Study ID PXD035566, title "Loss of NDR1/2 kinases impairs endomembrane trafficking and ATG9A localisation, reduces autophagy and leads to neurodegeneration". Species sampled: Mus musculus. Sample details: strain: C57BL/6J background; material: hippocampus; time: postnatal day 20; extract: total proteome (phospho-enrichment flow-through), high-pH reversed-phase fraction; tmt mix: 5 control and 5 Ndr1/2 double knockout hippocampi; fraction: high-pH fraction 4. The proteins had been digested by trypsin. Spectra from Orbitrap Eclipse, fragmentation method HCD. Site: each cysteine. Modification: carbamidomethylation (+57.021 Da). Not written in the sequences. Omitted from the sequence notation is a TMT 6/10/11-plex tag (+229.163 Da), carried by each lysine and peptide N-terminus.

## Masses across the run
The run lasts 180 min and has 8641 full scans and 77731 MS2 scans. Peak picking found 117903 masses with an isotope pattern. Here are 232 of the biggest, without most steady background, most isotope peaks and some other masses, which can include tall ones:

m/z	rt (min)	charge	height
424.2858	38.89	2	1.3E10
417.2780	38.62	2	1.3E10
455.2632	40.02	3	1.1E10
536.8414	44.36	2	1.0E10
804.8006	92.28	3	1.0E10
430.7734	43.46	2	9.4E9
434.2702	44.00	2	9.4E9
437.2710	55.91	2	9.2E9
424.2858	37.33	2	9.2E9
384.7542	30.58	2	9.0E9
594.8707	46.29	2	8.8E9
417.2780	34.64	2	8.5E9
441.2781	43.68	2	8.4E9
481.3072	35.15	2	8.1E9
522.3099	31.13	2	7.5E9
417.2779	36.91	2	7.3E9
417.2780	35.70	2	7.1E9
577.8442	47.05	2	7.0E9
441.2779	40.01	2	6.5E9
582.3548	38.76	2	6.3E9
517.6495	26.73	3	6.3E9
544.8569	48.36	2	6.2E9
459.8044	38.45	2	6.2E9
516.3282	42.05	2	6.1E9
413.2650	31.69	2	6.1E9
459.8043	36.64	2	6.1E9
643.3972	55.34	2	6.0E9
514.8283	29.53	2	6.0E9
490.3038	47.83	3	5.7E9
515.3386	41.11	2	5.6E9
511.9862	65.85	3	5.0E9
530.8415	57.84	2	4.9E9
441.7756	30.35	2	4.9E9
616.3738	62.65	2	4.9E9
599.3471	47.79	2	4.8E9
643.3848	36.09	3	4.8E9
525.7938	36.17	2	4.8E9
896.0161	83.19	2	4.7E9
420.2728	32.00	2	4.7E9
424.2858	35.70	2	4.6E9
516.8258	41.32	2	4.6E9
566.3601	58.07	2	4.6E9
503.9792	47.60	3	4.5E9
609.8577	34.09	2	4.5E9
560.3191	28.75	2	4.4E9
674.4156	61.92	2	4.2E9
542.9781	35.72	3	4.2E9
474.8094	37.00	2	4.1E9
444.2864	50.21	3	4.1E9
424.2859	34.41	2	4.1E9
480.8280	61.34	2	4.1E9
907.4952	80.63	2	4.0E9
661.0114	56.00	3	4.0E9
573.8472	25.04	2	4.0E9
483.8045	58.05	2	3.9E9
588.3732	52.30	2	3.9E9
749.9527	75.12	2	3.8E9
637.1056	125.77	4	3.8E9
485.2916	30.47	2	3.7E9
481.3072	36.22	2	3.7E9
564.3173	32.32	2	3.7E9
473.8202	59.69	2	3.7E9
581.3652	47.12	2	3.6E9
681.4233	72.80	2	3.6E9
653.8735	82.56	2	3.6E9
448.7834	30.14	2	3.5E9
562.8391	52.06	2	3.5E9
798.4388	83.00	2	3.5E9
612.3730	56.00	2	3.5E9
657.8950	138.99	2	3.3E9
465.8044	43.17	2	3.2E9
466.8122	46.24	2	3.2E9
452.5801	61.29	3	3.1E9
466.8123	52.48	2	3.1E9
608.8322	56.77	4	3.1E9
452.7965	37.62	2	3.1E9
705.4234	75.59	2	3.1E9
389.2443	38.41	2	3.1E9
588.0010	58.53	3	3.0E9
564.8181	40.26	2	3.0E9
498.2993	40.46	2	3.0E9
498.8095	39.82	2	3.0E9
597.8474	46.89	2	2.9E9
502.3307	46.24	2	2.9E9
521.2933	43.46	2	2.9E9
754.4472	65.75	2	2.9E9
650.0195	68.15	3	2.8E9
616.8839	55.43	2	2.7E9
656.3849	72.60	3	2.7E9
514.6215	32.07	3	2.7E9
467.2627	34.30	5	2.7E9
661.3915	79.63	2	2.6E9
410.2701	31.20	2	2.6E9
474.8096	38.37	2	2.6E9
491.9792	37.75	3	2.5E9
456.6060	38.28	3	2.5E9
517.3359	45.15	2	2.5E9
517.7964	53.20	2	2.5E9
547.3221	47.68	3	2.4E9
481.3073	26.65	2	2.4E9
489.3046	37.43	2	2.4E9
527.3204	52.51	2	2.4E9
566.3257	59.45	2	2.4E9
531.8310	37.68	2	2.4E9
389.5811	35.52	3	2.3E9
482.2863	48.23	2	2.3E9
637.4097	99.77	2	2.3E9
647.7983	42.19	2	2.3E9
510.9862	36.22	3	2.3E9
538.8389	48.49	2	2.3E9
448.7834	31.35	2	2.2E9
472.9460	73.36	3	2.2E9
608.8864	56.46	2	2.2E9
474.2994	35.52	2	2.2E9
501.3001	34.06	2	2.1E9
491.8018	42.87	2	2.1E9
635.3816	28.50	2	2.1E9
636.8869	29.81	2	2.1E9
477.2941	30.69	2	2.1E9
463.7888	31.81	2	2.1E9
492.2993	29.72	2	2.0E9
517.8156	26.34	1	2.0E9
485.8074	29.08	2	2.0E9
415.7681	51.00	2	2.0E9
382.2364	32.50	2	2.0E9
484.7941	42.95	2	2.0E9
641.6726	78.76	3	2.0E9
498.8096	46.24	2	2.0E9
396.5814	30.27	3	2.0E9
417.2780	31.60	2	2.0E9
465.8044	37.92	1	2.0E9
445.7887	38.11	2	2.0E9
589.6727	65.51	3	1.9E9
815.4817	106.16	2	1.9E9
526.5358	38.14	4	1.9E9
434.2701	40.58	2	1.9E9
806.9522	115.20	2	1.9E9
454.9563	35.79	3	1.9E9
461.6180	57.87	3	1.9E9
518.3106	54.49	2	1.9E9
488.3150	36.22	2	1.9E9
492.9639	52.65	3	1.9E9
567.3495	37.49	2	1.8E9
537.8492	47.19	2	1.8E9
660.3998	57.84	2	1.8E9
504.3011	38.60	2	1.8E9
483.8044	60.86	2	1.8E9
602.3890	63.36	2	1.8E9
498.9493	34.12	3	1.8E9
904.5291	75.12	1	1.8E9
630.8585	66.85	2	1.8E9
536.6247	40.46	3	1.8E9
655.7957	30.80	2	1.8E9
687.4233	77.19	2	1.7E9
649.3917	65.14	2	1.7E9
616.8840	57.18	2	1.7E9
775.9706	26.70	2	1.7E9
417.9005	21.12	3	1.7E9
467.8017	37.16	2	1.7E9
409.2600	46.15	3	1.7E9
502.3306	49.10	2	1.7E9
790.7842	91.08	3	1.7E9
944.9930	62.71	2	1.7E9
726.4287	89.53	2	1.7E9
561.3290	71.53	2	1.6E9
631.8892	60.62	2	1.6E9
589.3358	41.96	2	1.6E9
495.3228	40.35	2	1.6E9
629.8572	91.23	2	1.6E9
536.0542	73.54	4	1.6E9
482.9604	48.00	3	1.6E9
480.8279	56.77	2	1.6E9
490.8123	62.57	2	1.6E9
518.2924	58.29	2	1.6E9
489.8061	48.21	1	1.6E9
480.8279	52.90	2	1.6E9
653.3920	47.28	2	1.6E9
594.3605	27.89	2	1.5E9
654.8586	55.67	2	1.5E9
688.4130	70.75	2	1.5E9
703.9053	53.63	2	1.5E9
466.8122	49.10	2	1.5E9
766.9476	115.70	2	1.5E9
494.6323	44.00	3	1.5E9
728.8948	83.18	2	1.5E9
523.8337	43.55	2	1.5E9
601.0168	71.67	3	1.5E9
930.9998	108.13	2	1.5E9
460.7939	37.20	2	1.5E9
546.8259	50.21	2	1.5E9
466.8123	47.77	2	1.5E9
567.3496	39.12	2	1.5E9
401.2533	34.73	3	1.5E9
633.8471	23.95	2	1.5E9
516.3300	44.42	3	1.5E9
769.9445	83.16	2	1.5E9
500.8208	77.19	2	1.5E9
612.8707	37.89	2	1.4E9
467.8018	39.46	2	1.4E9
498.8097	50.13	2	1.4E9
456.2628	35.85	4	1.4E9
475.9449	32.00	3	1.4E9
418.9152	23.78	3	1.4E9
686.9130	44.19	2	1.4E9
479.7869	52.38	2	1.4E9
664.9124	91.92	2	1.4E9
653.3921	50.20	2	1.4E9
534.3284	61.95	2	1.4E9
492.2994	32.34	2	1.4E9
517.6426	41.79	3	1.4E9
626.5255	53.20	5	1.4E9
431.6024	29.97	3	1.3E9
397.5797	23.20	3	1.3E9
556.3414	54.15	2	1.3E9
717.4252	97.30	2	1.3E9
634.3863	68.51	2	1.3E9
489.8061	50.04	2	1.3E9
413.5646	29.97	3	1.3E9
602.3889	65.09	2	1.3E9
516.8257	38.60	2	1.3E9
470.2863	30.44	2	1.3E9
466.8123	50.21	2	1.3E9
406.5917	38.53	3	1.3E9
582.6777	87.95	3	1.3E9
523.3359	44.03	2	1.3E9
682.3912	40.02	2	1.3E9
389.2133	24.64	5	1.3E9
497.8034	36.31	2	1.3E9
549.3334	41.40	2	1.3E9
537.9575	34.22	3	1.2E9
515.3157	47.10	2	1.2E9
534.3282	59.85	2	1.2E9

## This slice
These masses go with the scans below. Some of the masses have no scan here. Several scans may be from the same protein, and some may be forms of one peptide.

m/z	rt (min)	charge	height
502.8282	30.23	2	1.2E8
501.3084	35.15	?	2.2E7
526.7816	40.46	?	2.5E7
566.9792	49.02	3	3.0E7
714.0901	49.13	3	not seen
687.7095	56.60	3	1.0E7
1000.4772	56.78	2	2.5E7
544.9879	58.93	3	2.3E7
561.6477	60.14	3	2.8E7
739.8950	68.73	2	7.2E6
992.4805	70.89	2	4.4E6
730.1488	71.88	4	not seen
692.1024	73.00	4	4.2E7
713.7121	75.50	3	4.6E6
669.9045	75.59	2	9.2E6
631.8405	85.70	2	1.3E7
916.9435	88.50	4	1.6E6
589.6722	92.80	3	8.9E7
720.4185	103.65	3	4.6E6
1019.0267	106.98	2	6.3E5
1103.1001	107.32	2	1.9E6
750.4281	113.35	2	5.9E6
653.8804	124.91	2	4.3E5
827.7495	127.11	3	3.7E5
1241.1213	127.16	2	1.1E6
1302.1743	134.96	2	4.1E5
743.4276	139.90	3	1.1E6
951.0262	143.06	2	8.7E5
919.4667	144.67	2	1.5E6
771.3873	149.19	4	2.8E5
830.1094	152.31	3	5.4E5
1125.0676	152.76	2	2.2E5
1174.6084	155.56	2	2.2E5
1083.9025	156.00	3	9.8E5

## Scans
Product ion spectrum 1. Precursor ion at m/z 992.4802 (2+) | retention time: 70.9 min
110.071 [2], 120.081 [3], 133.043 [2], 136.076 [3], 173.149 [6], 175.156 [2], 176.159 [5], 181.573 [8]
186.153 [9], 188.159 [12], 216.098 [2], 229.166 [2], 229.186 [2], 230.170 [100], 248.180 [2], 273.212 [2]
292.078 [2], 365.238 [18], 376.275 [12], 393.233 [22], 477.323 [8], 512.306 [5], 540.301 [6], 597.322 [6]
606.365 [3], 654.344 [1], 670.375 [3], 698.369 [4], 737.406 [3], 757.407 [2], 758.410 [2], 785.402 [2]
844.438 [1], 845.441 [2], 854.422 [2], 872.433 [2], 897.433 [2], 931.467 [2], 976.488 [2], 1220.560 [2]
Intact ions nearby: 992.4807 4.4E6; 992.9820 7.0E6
Candidate: YFGTSSSQCMETK
Conf.: 99%
Protein: Zinc transporter ZIP12 (Slc39a12, Q5FWH7)
Identified fragments: imm. F at 120.081, imm. C(cam) at 133.043, imm. Y at 136.076, whole tag at 230.170, a1 at 365.238, y1 at 376.275, b1 at 393.233, y2 at 477.323, a2 at 512.306, b2 at 540.301, b3 at 597.322, y3 at 606.365, a4 at 670.375, b4 at 698.369, y4 at 737.406, a5 at 757.407, b5 at 785.402, a6 at 844.438, b6-H2O at 854.422, b6 at 872.433, y5 at 897.433

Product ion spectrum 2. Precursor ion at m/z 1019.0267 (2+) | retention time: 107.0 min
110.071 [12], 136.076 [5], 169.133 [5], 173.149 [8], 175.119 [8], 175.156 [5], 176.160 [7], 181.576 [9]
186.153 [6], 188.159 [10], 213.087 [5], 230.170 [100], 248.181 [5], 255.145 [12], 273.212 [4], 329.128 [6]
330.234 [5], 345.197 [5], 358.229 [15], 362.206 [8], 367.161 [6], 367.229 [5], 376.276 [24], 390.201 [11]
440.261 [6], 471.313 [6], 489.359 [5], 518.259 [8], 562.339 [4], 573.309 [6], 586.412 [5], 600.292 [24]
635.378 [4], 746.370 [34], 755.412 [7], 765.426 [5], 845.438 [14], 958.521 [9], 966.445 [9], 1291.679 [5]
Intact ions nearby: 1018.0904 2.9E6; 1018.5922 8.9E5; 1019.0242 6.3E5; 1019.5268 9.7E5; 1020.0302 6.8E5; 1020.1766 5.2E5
Candidate: CQLDVLLPGPDCPAPR
Conf.: 99%
Protein: CCN family member 3 (Ccn3, Q64299)
Identified fragments: y1 at 175.119, whole tag at 230.170, y2-NH3 at 255.145, int CPA at 329.128, a1 at 362.206, int PGPD at 367.161, b1 at 390.201, y4 at 440.261, b2 at 518.259, y5 at 600.292, b4 at 746.370, b5 at 845.438, b6 at 958.521, y9 at 966.445, y12 at 1291.679

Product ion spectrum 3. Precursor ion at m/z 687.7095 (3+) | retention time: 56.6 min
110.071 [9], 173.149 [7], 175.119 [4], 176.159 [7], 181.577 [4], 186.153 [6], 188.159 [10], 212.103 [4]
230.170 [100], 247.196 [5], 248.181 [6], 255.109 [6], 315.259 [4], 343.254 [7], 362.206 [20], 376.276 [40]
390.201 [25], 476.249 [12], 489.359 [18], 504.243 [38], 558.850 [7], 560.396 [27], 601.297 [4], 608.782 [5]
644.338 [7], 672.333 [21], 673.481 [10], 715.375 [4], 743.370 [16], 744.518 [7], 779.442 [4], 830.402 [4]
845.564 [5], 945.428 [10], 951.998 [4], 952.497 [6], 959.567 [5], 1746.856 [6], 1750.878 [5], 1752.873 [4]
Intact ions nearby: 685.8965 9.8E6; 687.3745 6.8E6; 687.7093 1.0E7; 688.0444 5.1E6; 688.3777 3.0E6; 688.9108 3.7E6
Candidate: CNPAASDRDTAIALK
Conf.: 99%
Protein: Plexin-C1 (Plxnc1, Q9QZC2)
Identified fragments: int NP at 212.103, whole tag at 230.170, a1 at 362.206, y1 at 376.276, b1 at 390.201, a2 at 476.249, y2 at 489.359, b2 at 504.243, y8 2+ at 558.850, y3 at 560.396, b3 at 601.297, b9 2+ at 608.782, a4 at 644.338, b4 at 672.333, y4 at 673.481, a5 at 715.375, b5 at 743.370, y5 at 744.518, y13 2+ at 779.442, b6 at 830.402, y6 at 845.564, b7 at 945.428

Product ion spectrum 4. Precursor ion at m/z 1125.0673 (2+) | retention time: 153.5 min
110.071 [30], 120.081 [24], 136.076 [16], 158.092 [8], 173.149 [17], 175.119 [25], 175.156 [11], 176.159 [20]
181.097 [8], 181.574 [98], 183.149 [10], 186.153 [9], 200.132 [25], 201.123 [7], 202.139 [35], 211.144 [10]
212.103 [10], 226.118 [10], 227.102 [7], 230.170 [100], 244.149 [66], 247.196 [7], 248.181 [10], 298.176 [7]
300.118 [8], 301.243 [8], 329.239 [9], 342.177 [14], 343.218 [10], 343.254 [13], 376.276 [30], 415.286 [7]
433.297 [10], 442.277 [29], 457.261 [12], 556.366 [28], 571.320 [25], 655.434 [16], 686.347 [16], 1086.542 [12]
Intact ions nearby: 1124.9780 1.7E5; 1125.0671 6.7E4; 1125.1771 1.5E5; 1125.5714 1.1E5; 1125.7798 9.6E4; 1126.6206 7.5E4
Candidate: unassigned

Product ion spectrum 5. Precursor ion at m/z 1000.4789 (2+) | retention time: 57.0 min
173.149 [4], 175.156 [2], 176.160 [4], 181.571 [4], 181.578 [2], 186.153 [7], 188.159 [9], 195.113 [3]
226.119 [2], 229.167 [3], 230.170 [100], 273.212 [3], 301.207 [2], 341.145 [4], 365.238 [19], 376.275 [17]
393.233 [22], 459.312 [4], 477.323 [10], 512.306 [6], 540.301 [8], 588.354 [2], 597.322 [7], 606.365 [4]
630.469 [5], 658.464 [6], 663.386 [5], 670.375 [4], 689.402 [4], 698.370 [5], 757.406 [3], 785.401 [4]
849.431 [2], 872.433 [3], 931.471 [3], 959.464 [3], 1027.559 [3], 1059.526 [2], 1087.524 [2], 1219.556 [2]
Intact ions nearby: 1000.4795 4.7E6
Against scan 1, the neutral mass is about 16.00 Da heavier. Shared peaks include scan 1's b2, b3, b4, b5, b6, y1, y2 and y3.
Candidate: YFGTSSSQCM[+15.9949]ETK
Conf.: 99%
Protein: Zinc transporter ZIP12 (Slc39a12, Q5FWH7)
Identified fragments: whole tag at 230.170, a1 at 365.238, y1 at 376.275, b1 at 393.233, y2-H2O at 459.312, y2 at 477.323, a2 at 512.306, b2 at 540.301, y3-H2O at 588.354, b3 at 597.322, y3 at 606.365, a4 at 670.375, y4-CH4SO at 689.402, b4 at 698.370, a5 at 757.406, b5 at 785.401, y5-CH4SO at 849.431, b6 at 872.433, a7 at 931.471, b7 at 959.464, a8 at 1059.526, b8 at 1087.524

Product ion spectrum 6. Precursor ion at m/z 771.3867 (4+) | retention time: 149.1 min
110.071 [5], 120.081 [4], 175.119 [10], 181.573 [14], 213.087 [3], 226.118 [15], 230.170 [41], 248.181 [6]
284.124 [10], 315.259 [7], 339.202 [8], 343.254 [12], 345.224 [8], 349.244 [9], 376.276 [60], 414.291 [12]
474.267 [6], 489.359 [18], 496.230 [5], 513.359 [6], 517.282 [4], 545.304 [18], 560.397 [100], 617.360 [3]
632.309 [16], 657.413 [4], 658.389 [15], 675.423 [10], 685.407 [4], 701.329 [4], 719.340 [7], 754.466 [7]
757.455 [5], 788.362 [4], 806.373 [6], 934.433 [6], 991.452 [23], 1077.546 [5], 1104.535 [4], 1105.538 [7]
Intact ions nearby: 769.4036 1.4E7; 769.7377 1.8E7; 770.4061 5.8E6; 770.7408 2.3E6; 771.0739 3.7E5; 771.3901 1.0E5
Candidate: not identified

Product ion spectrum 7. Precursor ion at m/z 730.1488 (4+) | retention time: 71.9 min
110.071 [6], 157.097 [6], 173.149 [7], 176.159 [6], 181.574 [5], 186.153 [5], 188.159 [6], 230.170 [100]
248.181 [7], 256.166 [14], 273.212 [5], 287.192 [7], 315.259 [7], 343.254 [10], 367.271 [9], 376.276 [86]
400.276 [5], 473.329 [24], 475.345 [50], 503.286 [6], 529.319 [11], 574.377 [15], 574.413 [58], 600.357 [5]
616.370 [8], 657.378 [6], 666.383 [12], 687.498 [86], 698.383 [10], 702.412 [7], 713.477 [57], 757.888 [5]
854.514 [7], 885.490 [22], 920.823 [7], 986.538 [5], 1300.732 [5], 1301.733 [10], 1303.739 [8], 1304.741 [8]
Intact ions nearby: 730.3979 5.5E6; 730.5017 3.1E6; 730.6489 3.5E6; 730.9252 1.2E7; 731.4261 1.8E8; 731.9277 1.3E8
Candidate: LCIVRPCEQEPEEVTDKK
Conf.: 90%
Protein: CCN family member 3 (Ccn3, Q64299)
Identified fragments: whole tag at 230.170, a1 at 315.259, b1 at 343.254, y2 2+ at 367.271, y1 at 376.276, b2 at 503.286, b3 at 616.370, y8 2+ at 702.412, b10 2+ at 757.888, b5-NH3 at 854.514

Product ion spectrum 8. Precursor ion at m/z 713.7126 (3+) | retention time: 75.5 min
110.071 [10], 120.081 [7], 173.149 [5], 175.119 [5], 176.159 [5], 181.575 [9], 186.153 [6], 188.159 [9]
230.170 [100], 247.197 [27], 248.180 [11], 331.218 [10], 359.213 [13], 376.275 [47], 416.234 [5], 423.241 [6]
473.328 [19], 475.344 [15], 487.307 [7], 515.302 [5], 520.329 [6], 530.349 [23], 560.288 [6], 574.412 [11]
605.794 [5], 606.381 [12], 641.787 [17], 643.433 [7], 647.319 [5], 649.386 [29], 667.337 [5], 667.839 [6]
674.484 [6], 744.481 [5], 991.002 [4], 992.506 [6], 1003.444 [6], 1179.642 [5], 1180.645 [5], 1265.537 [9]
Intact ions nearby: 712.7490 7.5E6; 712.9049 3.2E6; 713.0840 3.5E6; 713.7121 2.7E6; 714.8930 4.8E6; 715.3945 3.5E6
Candidate: ENSSCGRFDITIGPK
Conf.: 99%
Protein: AP-3 complex subunit mu-1 (Ap3m1, Q9JKC8)
Identified fragments: imm. F at 120.081, whole tag at 230.170, a1 at 331.218, b1 at 359.213, y1 at 376.275, y2 at 473.328, y3 at 530.349, b3 at 560.288, b9 2+ at 641.787, y4 at 643.433, b4 at 647.319, y5 at 744.481, b7-NH3 at 1003.444, b9-NH3 at 1265.537

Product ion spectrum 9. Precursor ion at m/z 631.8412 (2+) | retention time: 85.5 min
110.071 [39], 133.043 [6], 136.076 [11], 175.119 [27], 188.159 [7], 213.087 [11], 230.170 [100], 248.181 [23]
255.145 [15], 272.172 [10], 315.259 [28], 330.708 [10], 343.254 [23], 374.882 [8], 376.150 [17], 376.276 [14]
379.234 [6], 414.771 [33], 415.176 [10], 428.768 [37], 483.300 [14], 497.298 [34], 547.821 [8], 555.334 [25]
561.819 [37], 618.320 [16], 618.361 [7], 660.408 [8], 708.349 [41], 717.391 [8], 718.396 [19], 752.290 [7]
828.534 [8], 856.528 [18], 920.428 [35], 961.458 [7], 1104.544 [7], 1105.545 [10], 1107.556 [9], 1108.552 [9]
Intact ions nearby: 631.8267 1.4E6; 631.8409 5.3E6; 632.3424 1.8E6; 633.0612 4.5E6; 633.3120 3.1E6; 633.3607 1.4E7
Candidate: LPDYICPR
Conf.: 99%
Protein: E3 ubiquitin-protein ligase RNF126 (Rnf126, Q91YL2)
Identified fragments: imm. C(cam) at 133.043, imm. Y at 136.076, y1 at 175.119, whole tag at 230.170, y2-NH3 at 255.145, y2 at 272.172, a1 at 315.259, b1 at 343.254, int PDY at 376.150, y3-NH3 at 415.176, b3 at 555.334, y5 at 708.349, b4 at 718.396, y7 at 920.428

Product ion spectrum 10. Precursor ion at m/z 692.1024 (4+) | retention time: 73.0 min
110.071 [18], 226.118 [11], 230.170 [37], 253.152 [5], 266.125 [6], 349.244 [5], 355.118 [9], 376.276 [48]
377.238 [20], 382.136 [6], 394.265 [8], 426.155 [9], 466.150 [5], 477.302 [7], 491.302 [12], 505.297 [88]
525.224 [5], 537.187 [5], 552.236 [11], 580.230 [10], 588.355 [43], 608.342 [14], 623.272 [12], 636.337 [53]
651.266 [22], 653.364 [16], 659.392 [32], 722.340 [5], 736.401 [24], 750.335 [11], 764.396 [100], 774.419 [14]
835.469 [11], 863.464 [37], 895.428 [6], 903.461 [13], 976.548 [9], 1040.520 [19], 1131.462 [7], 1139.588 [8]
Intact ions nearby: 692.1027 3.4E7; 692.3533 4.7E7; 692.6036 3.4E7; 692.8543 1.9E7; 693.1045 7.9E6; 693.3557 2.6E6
Candidate: FQMQVLPQCGHAVHEDAPDK
Conf.: 99%
Protein: Protein phosphatase methylesterase 1 (Ppme1, Q8BVQ5)
Identified fragments: imm. H at 110.071, int PQ at 226.118, whole tag at 230.170, int GHA at 266.125, a1 at 349.244, int CGH at 355.118, y1 at 376.276, b1 at 377.238, int HED at 382.136, int CGHA at 426.155, a2 at 477.302, y2 at 491.302, b2 at 505.297, int PQCGH at 580.230, y3 at 588.355, a3 at 608.342, b3 at 636.337, int PQCGHA at 651.266, y4 at 659.392, a4 at 736.401, b4 at 764.396, y5 at 774.419, a5 at 835.469, b5 at 863.464, y14 2+ at 895.428, y6 at 903.461, b6 at 976.548, y7 at 1040.520, y8 at 1139.588

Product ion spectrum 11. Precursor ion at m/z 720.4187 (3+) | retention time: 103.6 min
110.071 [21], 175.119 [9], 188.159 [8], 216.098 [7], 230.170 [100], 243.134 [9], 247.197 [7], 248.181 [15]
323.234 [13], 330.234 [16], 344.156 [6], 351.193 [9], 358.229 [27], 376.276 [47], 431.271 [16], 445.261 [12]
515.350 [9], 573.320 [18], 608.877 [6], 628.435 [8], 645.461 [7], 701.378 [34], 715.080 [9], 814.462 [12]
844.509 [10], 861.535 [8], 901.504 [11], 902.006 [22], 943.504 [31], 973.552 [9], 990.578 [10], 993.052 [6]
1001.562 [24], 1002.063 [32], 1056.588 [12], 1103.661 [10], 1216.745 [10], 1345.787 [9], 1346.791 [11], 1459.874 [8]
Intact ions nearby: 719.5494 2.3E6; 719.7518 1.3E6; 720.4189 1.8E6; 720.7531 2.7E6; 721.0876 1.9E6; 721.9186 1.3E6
Candidate: QSQQLELLESELRK
Conf.: 99%
Protein: Plexin-C1 (Plxnc1, Q9QZC2)
Identified fragments: int SQ at 216.098, whole tag at 230.170, int LE at 243.134, y3 2+ at 323.234, a1 at 330.234, int SQQ at 344.156, b1 at 358.229, y1 at 376.276, y5 2+ at 431.271, b2 at 445.261, y2-NH3 at 515.350, b3 at 573.320, y8 2+ at 608.877, y3-NH3 at 628.435, y3 at 645.461, b4 at 701.378, b5 at 814.462, y5-NH3 at 844.509, y5 at 861.535, b6 at 943.504, y6-NH3 at 973.552, y6 at 990.578, b7 at 1056.588, y7 at 1103.661, y8 at 1216.745, y9 at 1345.787, y9 13C at 1346.791

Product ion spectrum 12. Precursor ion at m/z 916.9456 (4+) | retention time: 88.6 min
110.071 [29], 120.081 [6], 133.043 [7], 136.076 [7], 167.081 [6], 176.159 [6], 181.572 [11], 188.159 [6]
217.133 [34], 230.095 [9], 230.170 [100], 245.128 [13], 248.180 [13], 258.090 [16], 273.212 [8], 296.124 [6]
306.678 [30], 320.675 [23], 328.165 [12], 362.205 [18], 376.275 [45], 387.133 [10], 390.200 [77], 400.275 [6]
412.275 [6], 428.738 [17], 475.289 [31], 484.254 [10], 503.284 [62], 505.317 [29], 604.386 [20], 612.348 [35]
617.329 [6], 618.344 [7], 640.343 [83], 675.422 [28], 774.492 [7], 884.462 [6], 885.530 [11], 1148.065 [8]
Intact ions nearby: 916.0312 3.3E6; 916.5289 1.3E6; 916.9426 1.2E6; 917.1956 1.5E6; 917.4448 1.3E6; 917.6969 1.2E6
Candidate: CIHPFTPCEPSDYERNQELCQVAVEK
Conf.: 90%
Protein: Plexin-C1 (Plxnc1, Q9QZC2)
Identified fragments: imm. H at 110.071, imm. F at 120.081, imm. C(cam) at 133.043, imm. Y at 136.076, int PF-CO at 217.133, int PC-CO at 230.095, whole tag at 230.170, int PF at 245.128, int PC at 258.090, b3 2+ at 320.675, a1 at 362.205, y1 at 376.275, int PCE at 387.133, b1 at 390.200, a2 at 475.289, b6-H2O 2+ at 484.254, b2 at 503.284, y2 at 505.317, y3 at 604.386, a3 at 612.348, b3 at 640.343, y4 at 675.422, y5 at 774.492, b5 at 884.462, y6-NH3 at 885.530

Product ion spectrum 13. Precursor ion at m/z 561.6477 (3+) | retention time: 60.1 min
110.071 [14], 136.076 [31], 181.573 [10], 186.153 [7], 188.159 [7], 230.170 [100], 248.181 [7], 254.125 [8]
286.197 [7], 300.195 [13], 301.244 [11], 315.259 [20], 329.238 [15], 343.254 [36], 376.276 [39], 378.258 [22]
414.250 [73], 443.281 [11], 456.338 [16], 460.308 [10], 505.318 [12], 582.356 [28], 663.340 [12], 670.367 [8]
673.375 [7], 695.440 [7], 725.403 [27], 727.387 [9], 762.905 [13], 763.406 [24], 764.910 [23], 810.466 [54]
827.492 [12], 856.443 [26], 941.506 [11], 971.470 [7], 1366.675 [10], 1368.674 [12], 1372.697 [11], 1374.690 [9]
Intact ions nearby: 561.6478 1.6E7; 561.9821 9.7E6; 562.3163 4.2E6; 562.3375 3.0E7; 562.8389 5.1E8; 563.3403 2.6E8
Candidate: VNRLDMYGEK
Conf.: 99%
Protein: AP-3 complex subunit mu-1 (Ap3m1, Q9JKC8) (or a close relative)
Identified fragments: imm. Y at 136.076, whole tag at 230.170, b3 2+ at 300.195, a1 at 301.244, b1 at 329.238, y1 at 376.276, b5 2+ at 414.250, b2 at 443.281, y2 at 505.318, b3-NH3 at 582.356, b4-NH3 at 695.440, y4 at 725.403, b5-NH3 at 810.466, b5 at 827.492, y5 at 856.443, b6-NH3 at 941.506, y6 at 971.470

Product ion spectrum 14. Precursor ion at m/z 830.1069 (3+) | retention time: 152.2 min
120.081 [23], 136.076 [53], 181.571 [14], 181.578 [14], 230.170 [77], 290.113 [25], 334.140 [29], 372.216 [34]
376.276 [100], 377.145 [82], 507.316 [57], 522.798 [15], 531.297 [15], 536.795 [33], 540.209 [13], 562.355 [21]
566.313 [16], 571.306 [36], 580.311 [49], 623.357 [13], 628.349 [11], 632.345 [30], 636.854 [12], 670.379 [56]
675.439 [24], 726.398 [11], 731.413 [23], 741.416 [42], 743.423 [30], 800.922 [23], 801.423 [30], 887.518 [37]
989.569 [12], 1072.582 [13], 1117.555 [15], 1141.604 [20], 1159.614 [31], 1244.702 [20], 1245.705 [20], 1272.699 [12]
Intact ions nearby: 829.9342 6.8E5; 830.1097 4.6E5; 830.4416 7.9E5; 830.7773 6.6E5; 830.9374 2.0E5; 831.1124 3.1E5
Candidate: RLEDLSESIVNDFAYMK
Conf.: 99%
Protein: Transmembrane emp24 domain-containing protein 10 (Tmed10, Q9D1D4)
Identified fragments: imm. F at 120.081, imm. Y at 136.076, whole tag at 230.170, int DFA at 334.140, b4 2+ at 372.216, y1 at 376.276, int NDF at 377.145, y2 at 507.316, b7 2+ at 536.795, b8-H2O 2+ at 571.306, b8 2+ at 580.311, b9 2+ at 636.854, y3 at 670.379, b4-NH3 at 726.398, y4 at 741.416, b4 at 743.423, b12 2+ at 800.922, b12 2+ 13C at 801.423, b7 at 1072.582, y7 at 1117.555, b8-H2O at 1141.604, b8 at 1159.614, a9 at 1244.702, a9 13C at 1245.705, b9 at 1272.699

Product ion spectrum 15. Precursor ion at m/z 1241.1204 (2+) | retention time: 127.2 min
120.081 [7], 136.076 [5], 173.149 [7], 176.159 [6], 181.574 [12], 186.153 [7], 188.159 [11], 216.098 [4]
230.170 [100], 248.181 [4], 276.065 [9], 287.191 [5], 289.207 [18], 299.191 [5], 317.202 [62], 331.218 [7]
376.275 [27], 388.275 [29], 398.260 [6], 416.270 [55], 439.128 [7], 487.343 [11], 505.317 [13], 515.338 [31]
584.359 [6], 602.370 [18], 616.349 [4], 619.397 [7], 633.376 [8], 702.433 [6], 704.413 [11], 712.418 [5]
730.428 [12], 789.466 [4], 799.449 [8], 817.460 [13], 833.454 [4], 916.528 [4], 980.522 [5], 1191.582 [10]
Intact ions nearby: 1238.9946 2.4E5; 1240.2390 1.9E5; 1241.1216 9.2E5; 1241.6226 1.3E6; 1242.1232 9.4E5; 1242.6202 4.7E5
Candidate: SVVSQSVCDYFFEAQEK
Conf.: 99%
Protein: AP-3 complex subunit mu-1 (Ap3m1, Q9JKC8)
Identified fragments: imm. F at 120.081, imm. Y at 136.076, int SQ at 216.098, whole tag at 230.170, int CD at 276.065, a1 at 289.207, b1 at 317.202, y1 at 376.275, a2 at 388.275, b2-H2O at 398.260, b2 at 416.270, int CDY at 439.128, a3 at 487.343, y2 at 505.317, b3 at 515.338, b4-H2O at 584.359, b4 at 602.370, y3-NH3 at 616.349, y3 at 633.376, a5 at 702.433, y4 at 704.413, b5-H2O at 712.418, b5 at 730.428, a6 at 789.466, b6-H2O at 799.449, b6 at 817.460, y5 at 833.454, b7 at 916.528, y6 at 980.522, b9 at 1191.582

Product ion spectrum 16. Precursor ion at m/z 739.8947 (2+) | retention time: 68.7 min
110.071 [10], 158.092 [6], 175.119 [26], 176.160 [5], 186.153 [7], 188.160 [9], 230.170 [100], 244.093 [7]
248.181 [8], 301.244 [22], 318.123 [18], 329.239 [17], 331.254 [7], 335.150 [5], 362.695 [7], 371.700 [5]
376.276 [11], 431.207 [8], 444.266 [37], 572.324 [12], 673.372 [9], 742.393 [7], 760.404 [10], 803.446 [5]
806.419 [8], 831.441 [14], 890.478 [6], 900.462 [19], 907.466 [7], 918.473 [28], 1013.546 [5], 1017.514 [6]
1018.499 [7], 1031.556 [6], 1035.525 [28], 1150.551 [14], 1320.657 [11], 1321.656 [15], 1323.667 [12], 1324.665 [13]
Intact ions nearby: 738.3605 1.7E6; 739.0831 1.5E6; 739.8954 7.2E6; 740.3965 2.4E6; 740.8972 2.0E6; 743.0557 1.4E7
Candidate: VDQTSASILCR
Conf.: 99%
Protein: Elongator complex protein 5 (Elp5, Q99L85)
Identified fragments: y1-NH3 at 158.092, y1 at 175.119, whole tag at 230.170, int DQ at 244.093, a1 at 301.244, y2-NH3 at 318.123, b1 at 329.239, y2 at 335.150, y3-NH3 at 431.207, b2 at 444.266, b3 at 572.324, b4 at 673.372, b5-H2O at 742.393, b5 at 760.404, a6 at 803.446, y7 at 806.419, b6 at 831.441, a7 at 890.478, b7-H2O at 900.462, y8 at 907.466, b7 at 918.473, b8-H2O at 1013.546, y9-H2O at 1017.514, y9-NH3 at 1018.499, b8 at 1031.556, y9 at 1035.525, y10 at 1150.551

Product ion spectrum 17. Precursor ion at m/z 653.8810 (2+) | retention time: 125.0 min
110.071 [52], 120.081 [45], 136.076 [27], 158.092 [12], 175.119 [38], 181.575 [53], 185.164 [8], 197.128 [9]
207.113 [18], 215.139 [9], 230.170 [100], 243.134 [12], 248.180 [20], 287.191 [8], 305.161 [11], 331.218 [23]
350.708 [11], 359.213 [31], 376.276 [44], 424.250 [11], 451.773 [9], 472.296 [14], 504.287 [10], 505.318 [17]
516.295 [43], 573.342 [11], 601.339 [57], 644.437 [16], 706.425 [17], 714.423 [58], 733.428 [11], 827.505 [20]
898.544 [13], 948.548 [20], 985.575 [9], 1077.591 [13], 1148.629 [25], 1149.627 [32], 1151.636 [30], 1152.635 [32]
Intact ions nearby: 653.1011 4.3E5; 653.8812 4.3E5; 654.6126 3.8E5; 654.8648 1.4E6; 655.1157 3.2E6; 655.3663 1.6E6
Candidate: ELELLASFR
Conf.: 99%
Protein: Serine/threonine-protein kinase 11-interacting protein (Stk11ip, Q3TAA7)
Identified fragments: imm. F at 120.081, y1-NH3 at 158.092, y1 at 175.119, whole tag at 230.170, y2-NH3 at 305.161, a1 at 331.218, b1 at 359.213, b2 at 472.296, a3 at 573.342, b3 at 601.339, y6 at 706.425, b4 at 714.423, b5 at 827.505, b6 at 898.544, y8 at 948.548, b7 at 985.575

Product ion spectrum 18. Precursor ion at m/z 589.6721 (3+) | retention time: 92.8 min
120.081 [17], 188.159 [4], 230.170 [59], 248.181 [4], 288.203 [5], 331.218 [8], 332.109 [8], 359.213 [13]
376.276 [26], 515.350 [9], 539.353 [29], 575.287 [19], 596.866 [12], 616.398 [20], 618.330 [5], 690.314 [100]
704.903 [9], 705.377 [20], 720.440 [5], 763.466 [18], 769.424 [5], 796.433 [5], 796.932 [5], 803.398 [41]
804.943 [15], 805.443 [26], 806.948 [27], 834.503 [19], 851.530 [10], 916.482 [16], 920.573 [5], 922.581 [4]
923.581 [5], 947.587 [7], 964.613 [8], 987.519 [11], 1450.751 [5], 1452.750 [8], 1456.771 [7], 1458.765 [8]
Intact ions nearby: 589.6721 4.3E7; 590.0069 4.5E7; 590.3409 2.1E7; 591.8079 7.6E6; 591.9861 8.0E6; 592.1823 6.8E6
Candidate: ETDDILAFTRK
Conf.: 99%
Protein: Zinc transporter ZIP12 (Slc39a12, Q5FWH7)
Identified fragments: imm. F at 120.081, whole tag at 230.170, a1 at 331.218, int TDD at 332.109, b1 at 359.213, y1 at 376.276, y2-NH3 at 515.350, y7 2+ at 539.353, b3 at 575.287, y8 2+ at 596.866, y3-NH3 at 616.398, b4 at 690.314, y10 2+ at 704.903, y4-NH3 at 763.466, b5 at 803.398, y5-NH3 at 834.503, y5 at 851.530, b6 at 916.482, y6-NH3 at 947.587, y6 at 964.613, b7 at 987.519

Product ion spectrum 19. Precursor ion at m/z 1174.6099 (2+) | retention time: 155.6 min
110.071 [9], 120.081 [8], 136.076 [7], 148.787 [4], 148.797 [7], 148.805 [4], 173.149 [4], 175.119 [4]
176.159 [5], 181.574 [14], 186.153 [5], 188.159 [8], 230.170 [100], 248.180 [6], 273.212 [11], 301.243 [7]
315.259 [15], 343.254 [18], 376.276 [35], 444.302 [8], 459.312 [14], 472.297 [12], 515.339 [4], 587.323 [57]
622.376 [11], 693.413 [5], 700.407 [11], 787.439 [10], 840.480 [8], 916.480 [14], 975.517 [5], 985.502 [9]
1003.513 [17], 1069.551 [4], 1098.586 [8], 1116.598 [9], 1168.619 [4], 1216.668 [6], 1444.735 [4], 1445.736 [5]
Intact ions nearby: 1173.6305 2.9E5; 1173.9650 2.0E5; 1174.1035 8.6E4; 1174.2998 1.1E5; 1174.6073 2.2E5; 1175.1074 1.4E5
Candidate: LEDLSESIVNDFAYM[+15.9949]K
Conf.: 99%
Protein: Transmembrane emp24 domain-containing protein 10 (Tmed10, Q9D1D4)
Identified fragments: imm. F at 120.081, imm. Y at 136.076, whole tag at 230.170, a1 at 315.259, b1 at 343.254, y1 at 376.276, a2 at 444.302, y2-CH4SO at 459.312, b2 at 472.297, b3 at 587.323, y3-CH4SO at 622.376, y4-CH4SO at 693.413, b4 at 700.407, b5 at 787.439, y5-CH4SO at 840.480, b6 at 916.480, a7 at 975.517, b7-H2O at 985.502, b7 at 1003.513, y7-CH4SO at 1069.551, b8-H2O at 1098.586, b8 at 1116.598, y8-CH4SO at 1168.619, b11 at 1444.735, b11 13C at 1445.736

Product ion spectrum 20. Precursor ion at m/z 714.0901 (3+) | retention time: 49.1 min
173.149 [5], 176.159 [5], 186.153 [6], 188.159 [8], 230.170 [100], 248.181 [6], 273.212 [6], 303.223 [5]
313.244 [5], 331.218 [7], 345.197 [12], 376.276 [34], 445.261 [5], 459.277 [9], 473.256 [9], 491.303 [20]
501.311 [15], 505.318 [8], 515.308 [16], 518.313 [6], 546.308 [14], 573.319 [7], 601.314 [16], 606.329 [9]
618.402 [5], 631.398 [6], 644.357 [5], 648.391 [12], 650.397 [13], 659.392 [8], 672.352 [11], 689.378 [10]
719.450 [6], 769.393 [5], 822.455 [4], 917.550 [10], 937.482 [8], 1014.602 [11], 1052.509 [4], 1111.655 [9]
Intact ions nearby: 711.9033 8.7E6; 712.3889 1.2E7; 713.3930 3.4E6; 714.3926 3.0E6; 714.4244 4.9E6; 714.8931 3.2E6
Candidate: DQQAKPPPTTLEK
Conf.: 99%
Protein: Zinc transporter ZIP12 (Slc39a12, Q5FWH7)
Identified fragments: whole tag at 230.170, b1 at 345.197, y1 at 376.276, a2 at 445.261, y6 2+ at 459.277, b2 at 473.256, y2 at 505.318, b5 2+ at 515.308, a3 at 573.319, b3 at 601.314, y3 at 618.402, a4 at 644.357, b4 at 672.352, y4 at 719.450, y6 at 917.550, y7 at 1014.602, y8 at 1111.655

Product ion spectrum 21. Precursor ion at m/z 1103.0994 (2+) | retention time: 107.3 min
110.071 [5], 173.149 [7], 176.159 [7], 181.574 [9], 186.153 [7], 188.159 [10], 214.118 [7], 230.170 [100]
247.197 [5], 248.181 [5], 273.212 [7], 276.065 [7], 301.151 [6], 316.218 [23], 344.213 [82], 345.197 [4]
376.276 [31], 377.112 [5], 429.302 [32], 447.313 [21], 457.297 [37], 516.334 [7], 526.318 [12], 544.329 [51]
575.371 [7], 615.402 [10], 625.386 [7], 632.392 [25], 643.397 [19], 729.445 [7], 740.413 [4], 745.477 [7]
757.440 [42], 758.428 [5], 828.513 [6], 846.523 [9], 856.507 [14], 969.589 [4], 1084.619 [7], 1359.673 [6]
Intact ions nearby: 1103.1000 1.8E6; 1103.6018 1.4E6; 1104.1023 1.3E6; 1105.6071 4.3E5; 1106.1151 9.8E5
Candidate: NISVNVLDCDTIGQAK
Conf.: 99%
Protein: Plexin-C1 (Plxnc1, Q9QZC2)
Identified fragments: int VN at 214.118, whole tag at 230.170, int DC at 276.065, int SVN at 301.151, a1 at 316.218, b1 at 344.213, y1 at 376.276, int CDT at 377.112, a2 at 429.302, y2 at 447.313, b2 at 457.297, a3 at 516.334, b3-H2O at 526.318, b3 at 544.329, y3 at 575.371, a4 at 615.402, b4-H2O at 625.386, y4 at 632.392, b4 at 643.397, a5 at 729.445, b5-NH3 at 740.413, y5 at 745.477, b5 at 757.440, y6-H2O at 828.513, y6 at 846.523, b6 at 856.507, b7 at 969.589, b8 at 1084.619, b10 at 1359.673

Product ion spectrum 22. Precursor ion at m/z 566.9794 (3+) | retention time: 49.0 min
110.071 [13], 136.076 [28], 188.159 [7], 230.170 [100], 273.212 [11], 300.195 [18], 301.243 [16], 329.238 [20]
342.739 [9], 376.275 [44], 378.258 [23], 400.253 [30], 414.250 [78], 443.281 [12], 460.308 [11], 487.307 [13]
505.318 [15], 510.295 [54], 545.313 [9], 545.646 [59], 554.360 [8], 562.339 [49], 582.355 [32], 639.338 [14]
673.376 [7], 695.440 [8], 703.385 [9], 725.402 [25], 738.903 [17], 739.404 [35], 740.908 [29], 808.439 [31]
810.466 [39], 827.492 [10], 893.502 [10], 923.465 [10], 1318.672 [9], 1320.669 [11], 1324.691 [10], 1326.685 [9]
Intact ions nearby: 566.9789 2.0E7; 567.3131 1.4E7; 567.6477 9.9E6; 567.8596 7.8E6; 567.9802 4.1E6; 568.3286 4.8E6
Compared with scan 13, this peptide measures about 16.00 Da heavier. The peaks in common include that scan's b1, b2, b3 2+, b5, b5 2+, y1, y2 and y4.
Candidate: VNRLDM[+15.9949]YGEK
Conf.: 99%
Protein: AP-3 complex subunit mu-1 (Ap3m1, Q9JKC8) (or a close relative)
Identified fragments: imm. Y at 136.076, whole tag at 230.170, b3 2+ at 300.195, a1 at 301.243, b1 at 329.238, y1 at 376.275, b5 2+ at 414.250, b2 at 443.281, y2-H2O at 487.307, y2 at 505.318, y3-NH3 at 545.313, p-CH4SO 3+ at 545.646, y3 at 562.339, b3-NH3 at 582.355, b4-NH3 at 695.440, y4 at 725.402, y5-CH4SO at 808.439, b5-NH3 at 810.466, b5 at 827.492, y6-CH4SO at 923.465

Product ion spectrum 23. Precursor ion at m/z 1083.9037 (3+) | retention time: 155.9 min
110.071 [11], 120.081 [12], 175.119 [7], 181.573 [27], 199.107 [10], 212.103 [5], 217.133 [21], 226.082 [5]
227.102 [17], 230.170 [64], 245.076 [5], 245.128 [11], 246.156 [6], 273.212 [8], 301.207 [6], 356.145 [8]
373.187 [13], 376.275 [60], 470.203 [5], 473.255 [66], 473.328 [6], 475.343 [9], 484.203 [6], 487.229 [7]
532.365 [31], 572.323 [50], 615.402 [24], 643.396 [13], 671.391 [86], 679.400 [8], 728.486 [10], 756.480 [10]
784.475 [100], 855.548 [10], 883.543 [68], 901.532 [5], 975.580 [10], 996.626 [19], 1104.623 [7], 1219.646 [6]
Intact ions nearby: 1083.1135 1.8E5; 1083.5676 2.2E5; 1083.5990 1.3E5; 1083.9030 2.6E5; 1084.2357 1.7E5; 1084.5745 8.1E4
Candidate: none found

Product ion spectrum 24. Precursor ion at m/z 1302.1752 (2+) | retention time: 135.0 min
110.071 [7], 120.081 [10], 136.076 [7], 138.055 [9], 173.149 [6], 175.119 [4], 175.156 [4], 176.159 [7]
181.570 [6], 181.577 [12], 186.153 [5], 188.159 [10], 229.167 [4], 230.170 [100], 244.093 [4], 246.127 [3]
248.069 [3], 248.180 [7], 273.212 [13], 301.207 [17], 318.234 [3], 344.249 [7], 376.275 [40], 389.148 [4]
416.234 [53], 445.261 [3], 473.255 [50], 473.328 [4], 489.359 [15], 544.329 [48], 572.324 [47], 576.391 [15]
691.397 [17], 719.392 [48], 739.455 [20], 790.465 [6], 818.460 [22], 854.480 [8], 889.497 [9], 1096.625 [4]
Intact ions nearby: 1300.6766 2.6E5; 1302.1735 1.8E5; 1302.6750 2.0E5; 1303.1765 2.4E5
Candidate: ADGVFVASGSCLDQLDYSLK
Conf.: 99%
Protein: Plexin-C1 (Plxnc1, Q9QZC2)
Identified fragments: imm. F at 120.081, imm. Y at 136.076, whole tag at 230.170, int DQ at 244.093, int SC at 248.069, a1 at 273.212, b1 at 301.207, y1 at 376.275, int CLD at 389.148, b2 at 416.234, a3 at 445.261, b3 at 473.255, y2 at 489.359, a4 at 544.329, b4 at 572.324, y3 at 576.391, a5 at 691.397, b5 at 719.392, y4 at 739.455, a6 at 790.465, b6 at 818.460, y5 at 854.480, b7 at 889.497

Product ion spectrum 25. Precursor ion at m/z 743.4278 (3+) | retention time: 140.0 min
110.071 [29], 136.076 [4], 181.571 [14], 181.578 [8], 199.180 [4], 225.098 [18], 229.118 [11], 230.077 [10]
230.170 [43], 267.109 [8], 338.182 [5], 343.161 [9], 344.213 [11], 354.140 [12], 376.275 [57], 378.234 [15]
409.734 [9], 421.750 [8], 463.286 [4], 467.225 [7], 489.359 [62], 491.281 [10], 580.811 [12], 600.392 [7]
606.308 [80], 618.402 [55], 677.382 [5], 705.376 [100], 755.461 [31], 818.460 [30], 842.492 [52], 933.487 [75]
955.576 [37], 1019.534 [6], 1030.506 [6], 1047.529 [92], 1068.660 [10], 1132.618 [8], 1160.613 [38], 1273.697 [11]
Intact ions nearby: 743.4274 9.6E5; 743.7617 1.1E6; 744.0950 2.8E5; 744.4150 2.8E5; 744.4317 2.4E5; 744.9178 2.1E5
Candidate: NFDVIDNLIISHELK
Conf.: 99%
Protein: Plexin-C1 (Plxnc1, Q9QZC2)
Identified fragments: imm. H at 110.071, int SH at 225.098, int ID at 229.118, int DN at 230.077, whole tag at 230.170, int HE at 267.109, int ISH at 338.182, int IDN at 343.161, b1 at 344.213, int SHE at 354.140, y1 at 376.275, y4 2+ at 378.234, y5 2+ at 421.750, a2 at 463.286, int ISHE at 467.225, y2 at 489.359, b2 at 491.281, y3-H2O at 600.392, b3 at 606.308, y3 at 618.402, a4 at 677.382, b4 at 705.376, y4 at 755.461, b5 at 818.460, y5 at 842.492, b6 at 933.487, y6 at 955.576, a7 at 1019.534, b7-NH3 at 1030.506, b7 at 1047.529, y7 at 1068.660, a8 at 1132.618, b8 at 1160.613, b9 at 1273.697

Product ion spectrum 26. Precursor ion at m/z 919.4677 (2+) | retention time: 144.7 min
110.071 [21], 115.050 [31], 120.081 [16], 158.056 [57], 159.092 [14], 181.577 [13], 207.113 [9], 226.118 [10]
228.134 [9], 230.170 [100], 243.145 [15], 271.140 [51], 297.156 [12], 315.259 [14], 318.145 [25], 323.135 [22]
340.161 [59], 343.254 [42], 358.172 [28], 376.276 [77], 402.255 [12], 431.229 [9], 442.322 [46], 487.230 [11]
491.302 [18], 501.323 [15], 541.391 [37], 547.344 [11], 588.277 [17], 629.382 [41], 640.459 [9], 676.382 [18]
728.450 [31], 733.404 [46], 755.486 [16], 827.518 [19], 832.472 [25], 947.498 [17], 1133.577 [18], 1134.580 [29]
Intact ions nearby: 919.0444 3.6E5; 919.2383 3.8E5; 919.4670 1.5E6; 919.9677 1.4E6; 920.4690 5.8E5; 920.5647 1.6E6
Candidate: not identified

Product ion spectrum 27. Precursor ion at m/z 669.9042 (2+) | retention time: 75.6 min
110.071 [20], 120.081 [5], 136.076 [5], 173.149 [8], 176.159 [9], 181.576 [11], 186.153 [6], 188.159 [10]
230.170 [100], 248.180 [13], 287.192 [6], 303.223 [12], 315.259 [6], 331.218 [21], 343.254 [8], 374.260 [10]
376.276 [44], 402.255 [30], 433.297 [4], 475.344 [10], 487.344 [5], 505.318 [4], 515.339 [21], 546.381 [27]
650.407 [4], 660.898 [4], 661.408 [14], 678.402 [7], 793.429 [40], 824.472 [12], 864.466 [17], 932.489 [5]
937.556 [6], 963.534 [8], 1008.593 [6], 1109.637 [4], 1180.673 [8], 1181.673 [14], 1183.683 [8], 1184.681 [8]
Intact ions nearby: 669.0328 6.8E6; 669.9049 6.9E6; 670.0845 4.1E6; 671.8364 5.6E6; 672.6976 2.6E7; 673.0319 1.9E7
Candidate: TALYDAVK
Conf.: 99%
Protein: Phosphatidylinositol 3-kinase regulatory subunit beta (Pik3r2, O08908)
Identified fragments: imm. Y at 136.076, whole tag at 230.170, a1 at 303.223, b1 at 331.218, a2 at 374.260, y1 at 376.276, b2 at 402.255, y2 at 475.344, a3 at 487.344, b3 at 515.339, y3 at 546.381, a4 at 650.407, p-H2O 2+ at 660.898, y4 at 661.408, b4 at 678.402, b5 at 793.429, y5 at 824.472, b6 at 864.466, y6 at 937.556, b7 at 963.534, y7 at 1008.593

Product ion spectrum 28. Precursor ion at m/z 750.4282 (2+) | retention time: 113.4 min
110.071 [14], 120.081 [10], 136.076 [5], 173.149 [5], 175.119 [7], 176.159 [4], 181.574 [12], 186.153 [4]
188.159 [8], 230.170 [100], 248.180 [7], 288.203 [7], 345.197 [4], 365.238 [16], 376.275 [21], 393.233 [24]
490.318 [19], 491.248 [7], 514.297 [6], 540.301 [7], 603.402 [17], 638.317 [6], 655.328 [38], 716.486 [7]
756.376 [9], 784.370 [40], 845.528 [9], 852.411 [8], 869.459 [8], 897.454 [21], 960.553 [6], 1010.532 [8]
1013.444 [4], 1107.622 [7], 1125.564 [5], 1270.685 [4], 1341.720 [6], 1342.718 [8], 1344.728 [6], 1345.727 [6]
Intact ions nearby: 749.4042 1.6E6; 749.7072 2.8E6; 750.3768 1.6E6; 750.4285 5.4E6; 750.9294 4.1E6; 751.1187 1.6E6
Candidate: YFDEILNK
Conf.: 99%
Protein: Plexin-C1 (Plxnc1, Q9QZC2)
Identified fragments: imm. F at 120.081, imm. Y at 136.076, whole tag at 230.170, a1 at 365.238, y1 at 376.275, b1 at 393.233, y2 at 490.318, b2 at 540.301, y3 at 603.402, b3 at 655.328, y4 at 716.486, a4 at 756.376, b4 at 784.370, y5 at 845.528, a5 at 869.459, b5 at 897.454, y6 at 960.553, b6 at 1010.532, y7 at 1107.622

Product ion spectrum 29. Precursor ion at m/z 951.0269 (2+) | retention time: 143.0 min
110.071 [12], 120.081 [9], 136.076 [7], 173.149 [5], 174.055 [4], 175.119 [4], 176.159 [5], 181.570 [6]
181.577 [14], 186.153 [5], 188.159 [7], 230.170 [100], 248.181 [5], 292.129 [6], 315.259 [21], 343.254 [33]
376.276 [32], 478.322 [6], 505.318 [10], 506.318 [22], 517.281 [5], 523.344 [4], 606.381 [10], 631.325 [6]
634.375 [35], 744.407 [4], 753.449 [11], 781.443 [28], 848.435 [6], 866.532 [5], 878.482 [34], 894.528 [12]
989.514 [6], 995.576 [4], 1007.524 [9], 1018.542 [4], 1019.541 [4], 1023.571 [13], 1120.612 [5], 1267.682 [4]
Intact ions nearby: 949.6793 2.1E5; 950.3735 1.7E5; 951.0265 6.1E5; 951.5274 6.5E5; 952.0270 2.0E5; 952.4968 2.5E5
Candidate: LYQFIEPFEEK
Conf.: 99%
Protein: CCR4-NOT transcription complex subunit 10 (Cnot10, Q8BH15)
Identified fragments: imm. F at 120.081, imm. Y at 136.076, whole tag at 230.170, int YQ at 292.129, a1 at 315.259, b1 at 343.254, y1 at 376.276, a2 at 478.322, y2 at 505.318, b2 at 506.318, a3 at 606.381, b3 at 634.375, a4 at 753.449, b4 at 781.443, a5 at 866.532, y5 at 878.482, b5 at 894.528, y6-H2O at 989.514, a6 at 995.576, y6 at 1007.524, b6 at 1023.571, b8 at 1267.682

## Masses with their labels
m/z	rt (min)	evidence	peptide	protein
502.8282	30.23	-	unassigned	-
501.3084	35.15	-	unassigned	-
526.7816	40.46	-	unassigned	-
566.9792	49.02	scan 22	VNRLDM[+15.9949]YGEK	Ap3m1 (or a close relative)
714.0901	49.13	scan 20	DQQAKPPPTTLEK	Slc39a12
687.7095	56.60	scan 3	CNPAASDRDTAIALK	Plxnc1
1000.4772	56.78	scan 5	YFGTSSSQCM[+15.9949]ETK	Slc39a12
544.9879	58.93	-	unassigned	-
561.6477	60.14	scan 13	VNRLDMYGEK	Ap3m1 (or a close relative)
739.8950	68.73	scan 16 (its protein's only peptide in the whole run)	VDQTSASILCR	Elp5 (rests on one peptide)
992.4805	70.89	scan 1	YFGTSSSQCMETK	Slc39a12
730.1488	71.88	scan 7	LCIVRPCEQEPEEVTDKK	Ccn3
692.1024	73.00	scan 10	FQMQVLPQCGHAVHEDAPDK	Ppme1
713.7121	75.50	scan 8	ENSSCGRFDITIGPK	Ap3m1
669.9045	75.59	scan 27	TALYDAVK	Pik3r2
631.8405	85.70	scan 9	LPDYICPR	Rnf126
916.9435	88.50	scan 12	CIHPFTPCEPSDYERNQELCQVAVEK	Plxnc1
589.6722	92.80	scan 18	ETDDILAFTRK	Slc39a12
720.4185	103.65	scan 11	QSQQLELLESELRK	Plxnc1
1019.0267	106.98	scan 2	CQLDVLLPGPDCPAPR	Ccn3
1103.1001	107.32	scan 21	NISVNVLDCDTIGQAK	Plxnc1
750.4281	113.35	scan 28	YFDEILNK	Plxnc1
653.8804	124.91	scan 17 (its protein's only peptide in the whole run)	ELELLASFR	Stk11ip (rests on one peptide)
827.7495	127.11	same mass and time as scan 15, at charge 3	SVVSQSVCDYFFEAQEK	Ap3m1
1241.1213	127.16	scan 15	SVVSQSVCDYFFEAQEK	Ap3m1
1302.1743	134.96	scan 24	ADGVFVASGSCLDQLDYSLK	Plxnc1
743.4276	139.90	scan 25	NFDVIDNLIISHELK	Plxnc1
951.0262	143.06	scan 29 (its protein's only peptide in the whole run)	LYQFIEPFEEK	Cnot10 (rests on one peptide)
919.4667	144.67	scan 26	unassigned	-
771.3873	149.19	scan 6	unassigned	-
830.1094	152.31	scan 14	RLEDLSESIVNDFAYMK	Tmed10
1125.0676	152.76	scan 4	unassigned	-
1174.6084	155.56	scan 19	LEDLSESIVNDFAYM[+15.9949]K	Tmed10
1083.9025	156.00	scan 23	unassigned	-

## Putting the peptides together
- Scans 1, 5, 18 and 20: 3 peptides of Zinc transporter ZIP12 (Slc39a12, Q5FWH7). These scans cover residues 162-185 and 354-366 of its 689 residues.
- Scans 2 and 7: 2 peptides of CCN family member 3 (Ccn3, Q64299). These scans cover residues 138-153 and 240-257 of its 354 residues.
- Scans 3, 11, 12, 21, 24, 25 and 28: 7 peptides of Plexin-C1 (Plxnc1, Q9QZC2). These scans cover residues 54-73, 194-208, 614-639, 780-794, 983-996, 1225-1240 and 1537-1544 of its 1574 residues.
- Scans 8, 13, 15 and 22: 3 peptides of AP-3 complex subunit mu-1 (Ap3m1, Q9JKC8). These scans cover residues 22-38, 284-298 and 389-398 of its 418 residues. 1 of the peptides could also come from a close relative.
- Scans 14 and 19: 2 peptides of Transmembrane emp24 domain-containing protein 10 (Tmed10, Q9D1D4). These scans cover residues 153-169 of its 219 residues.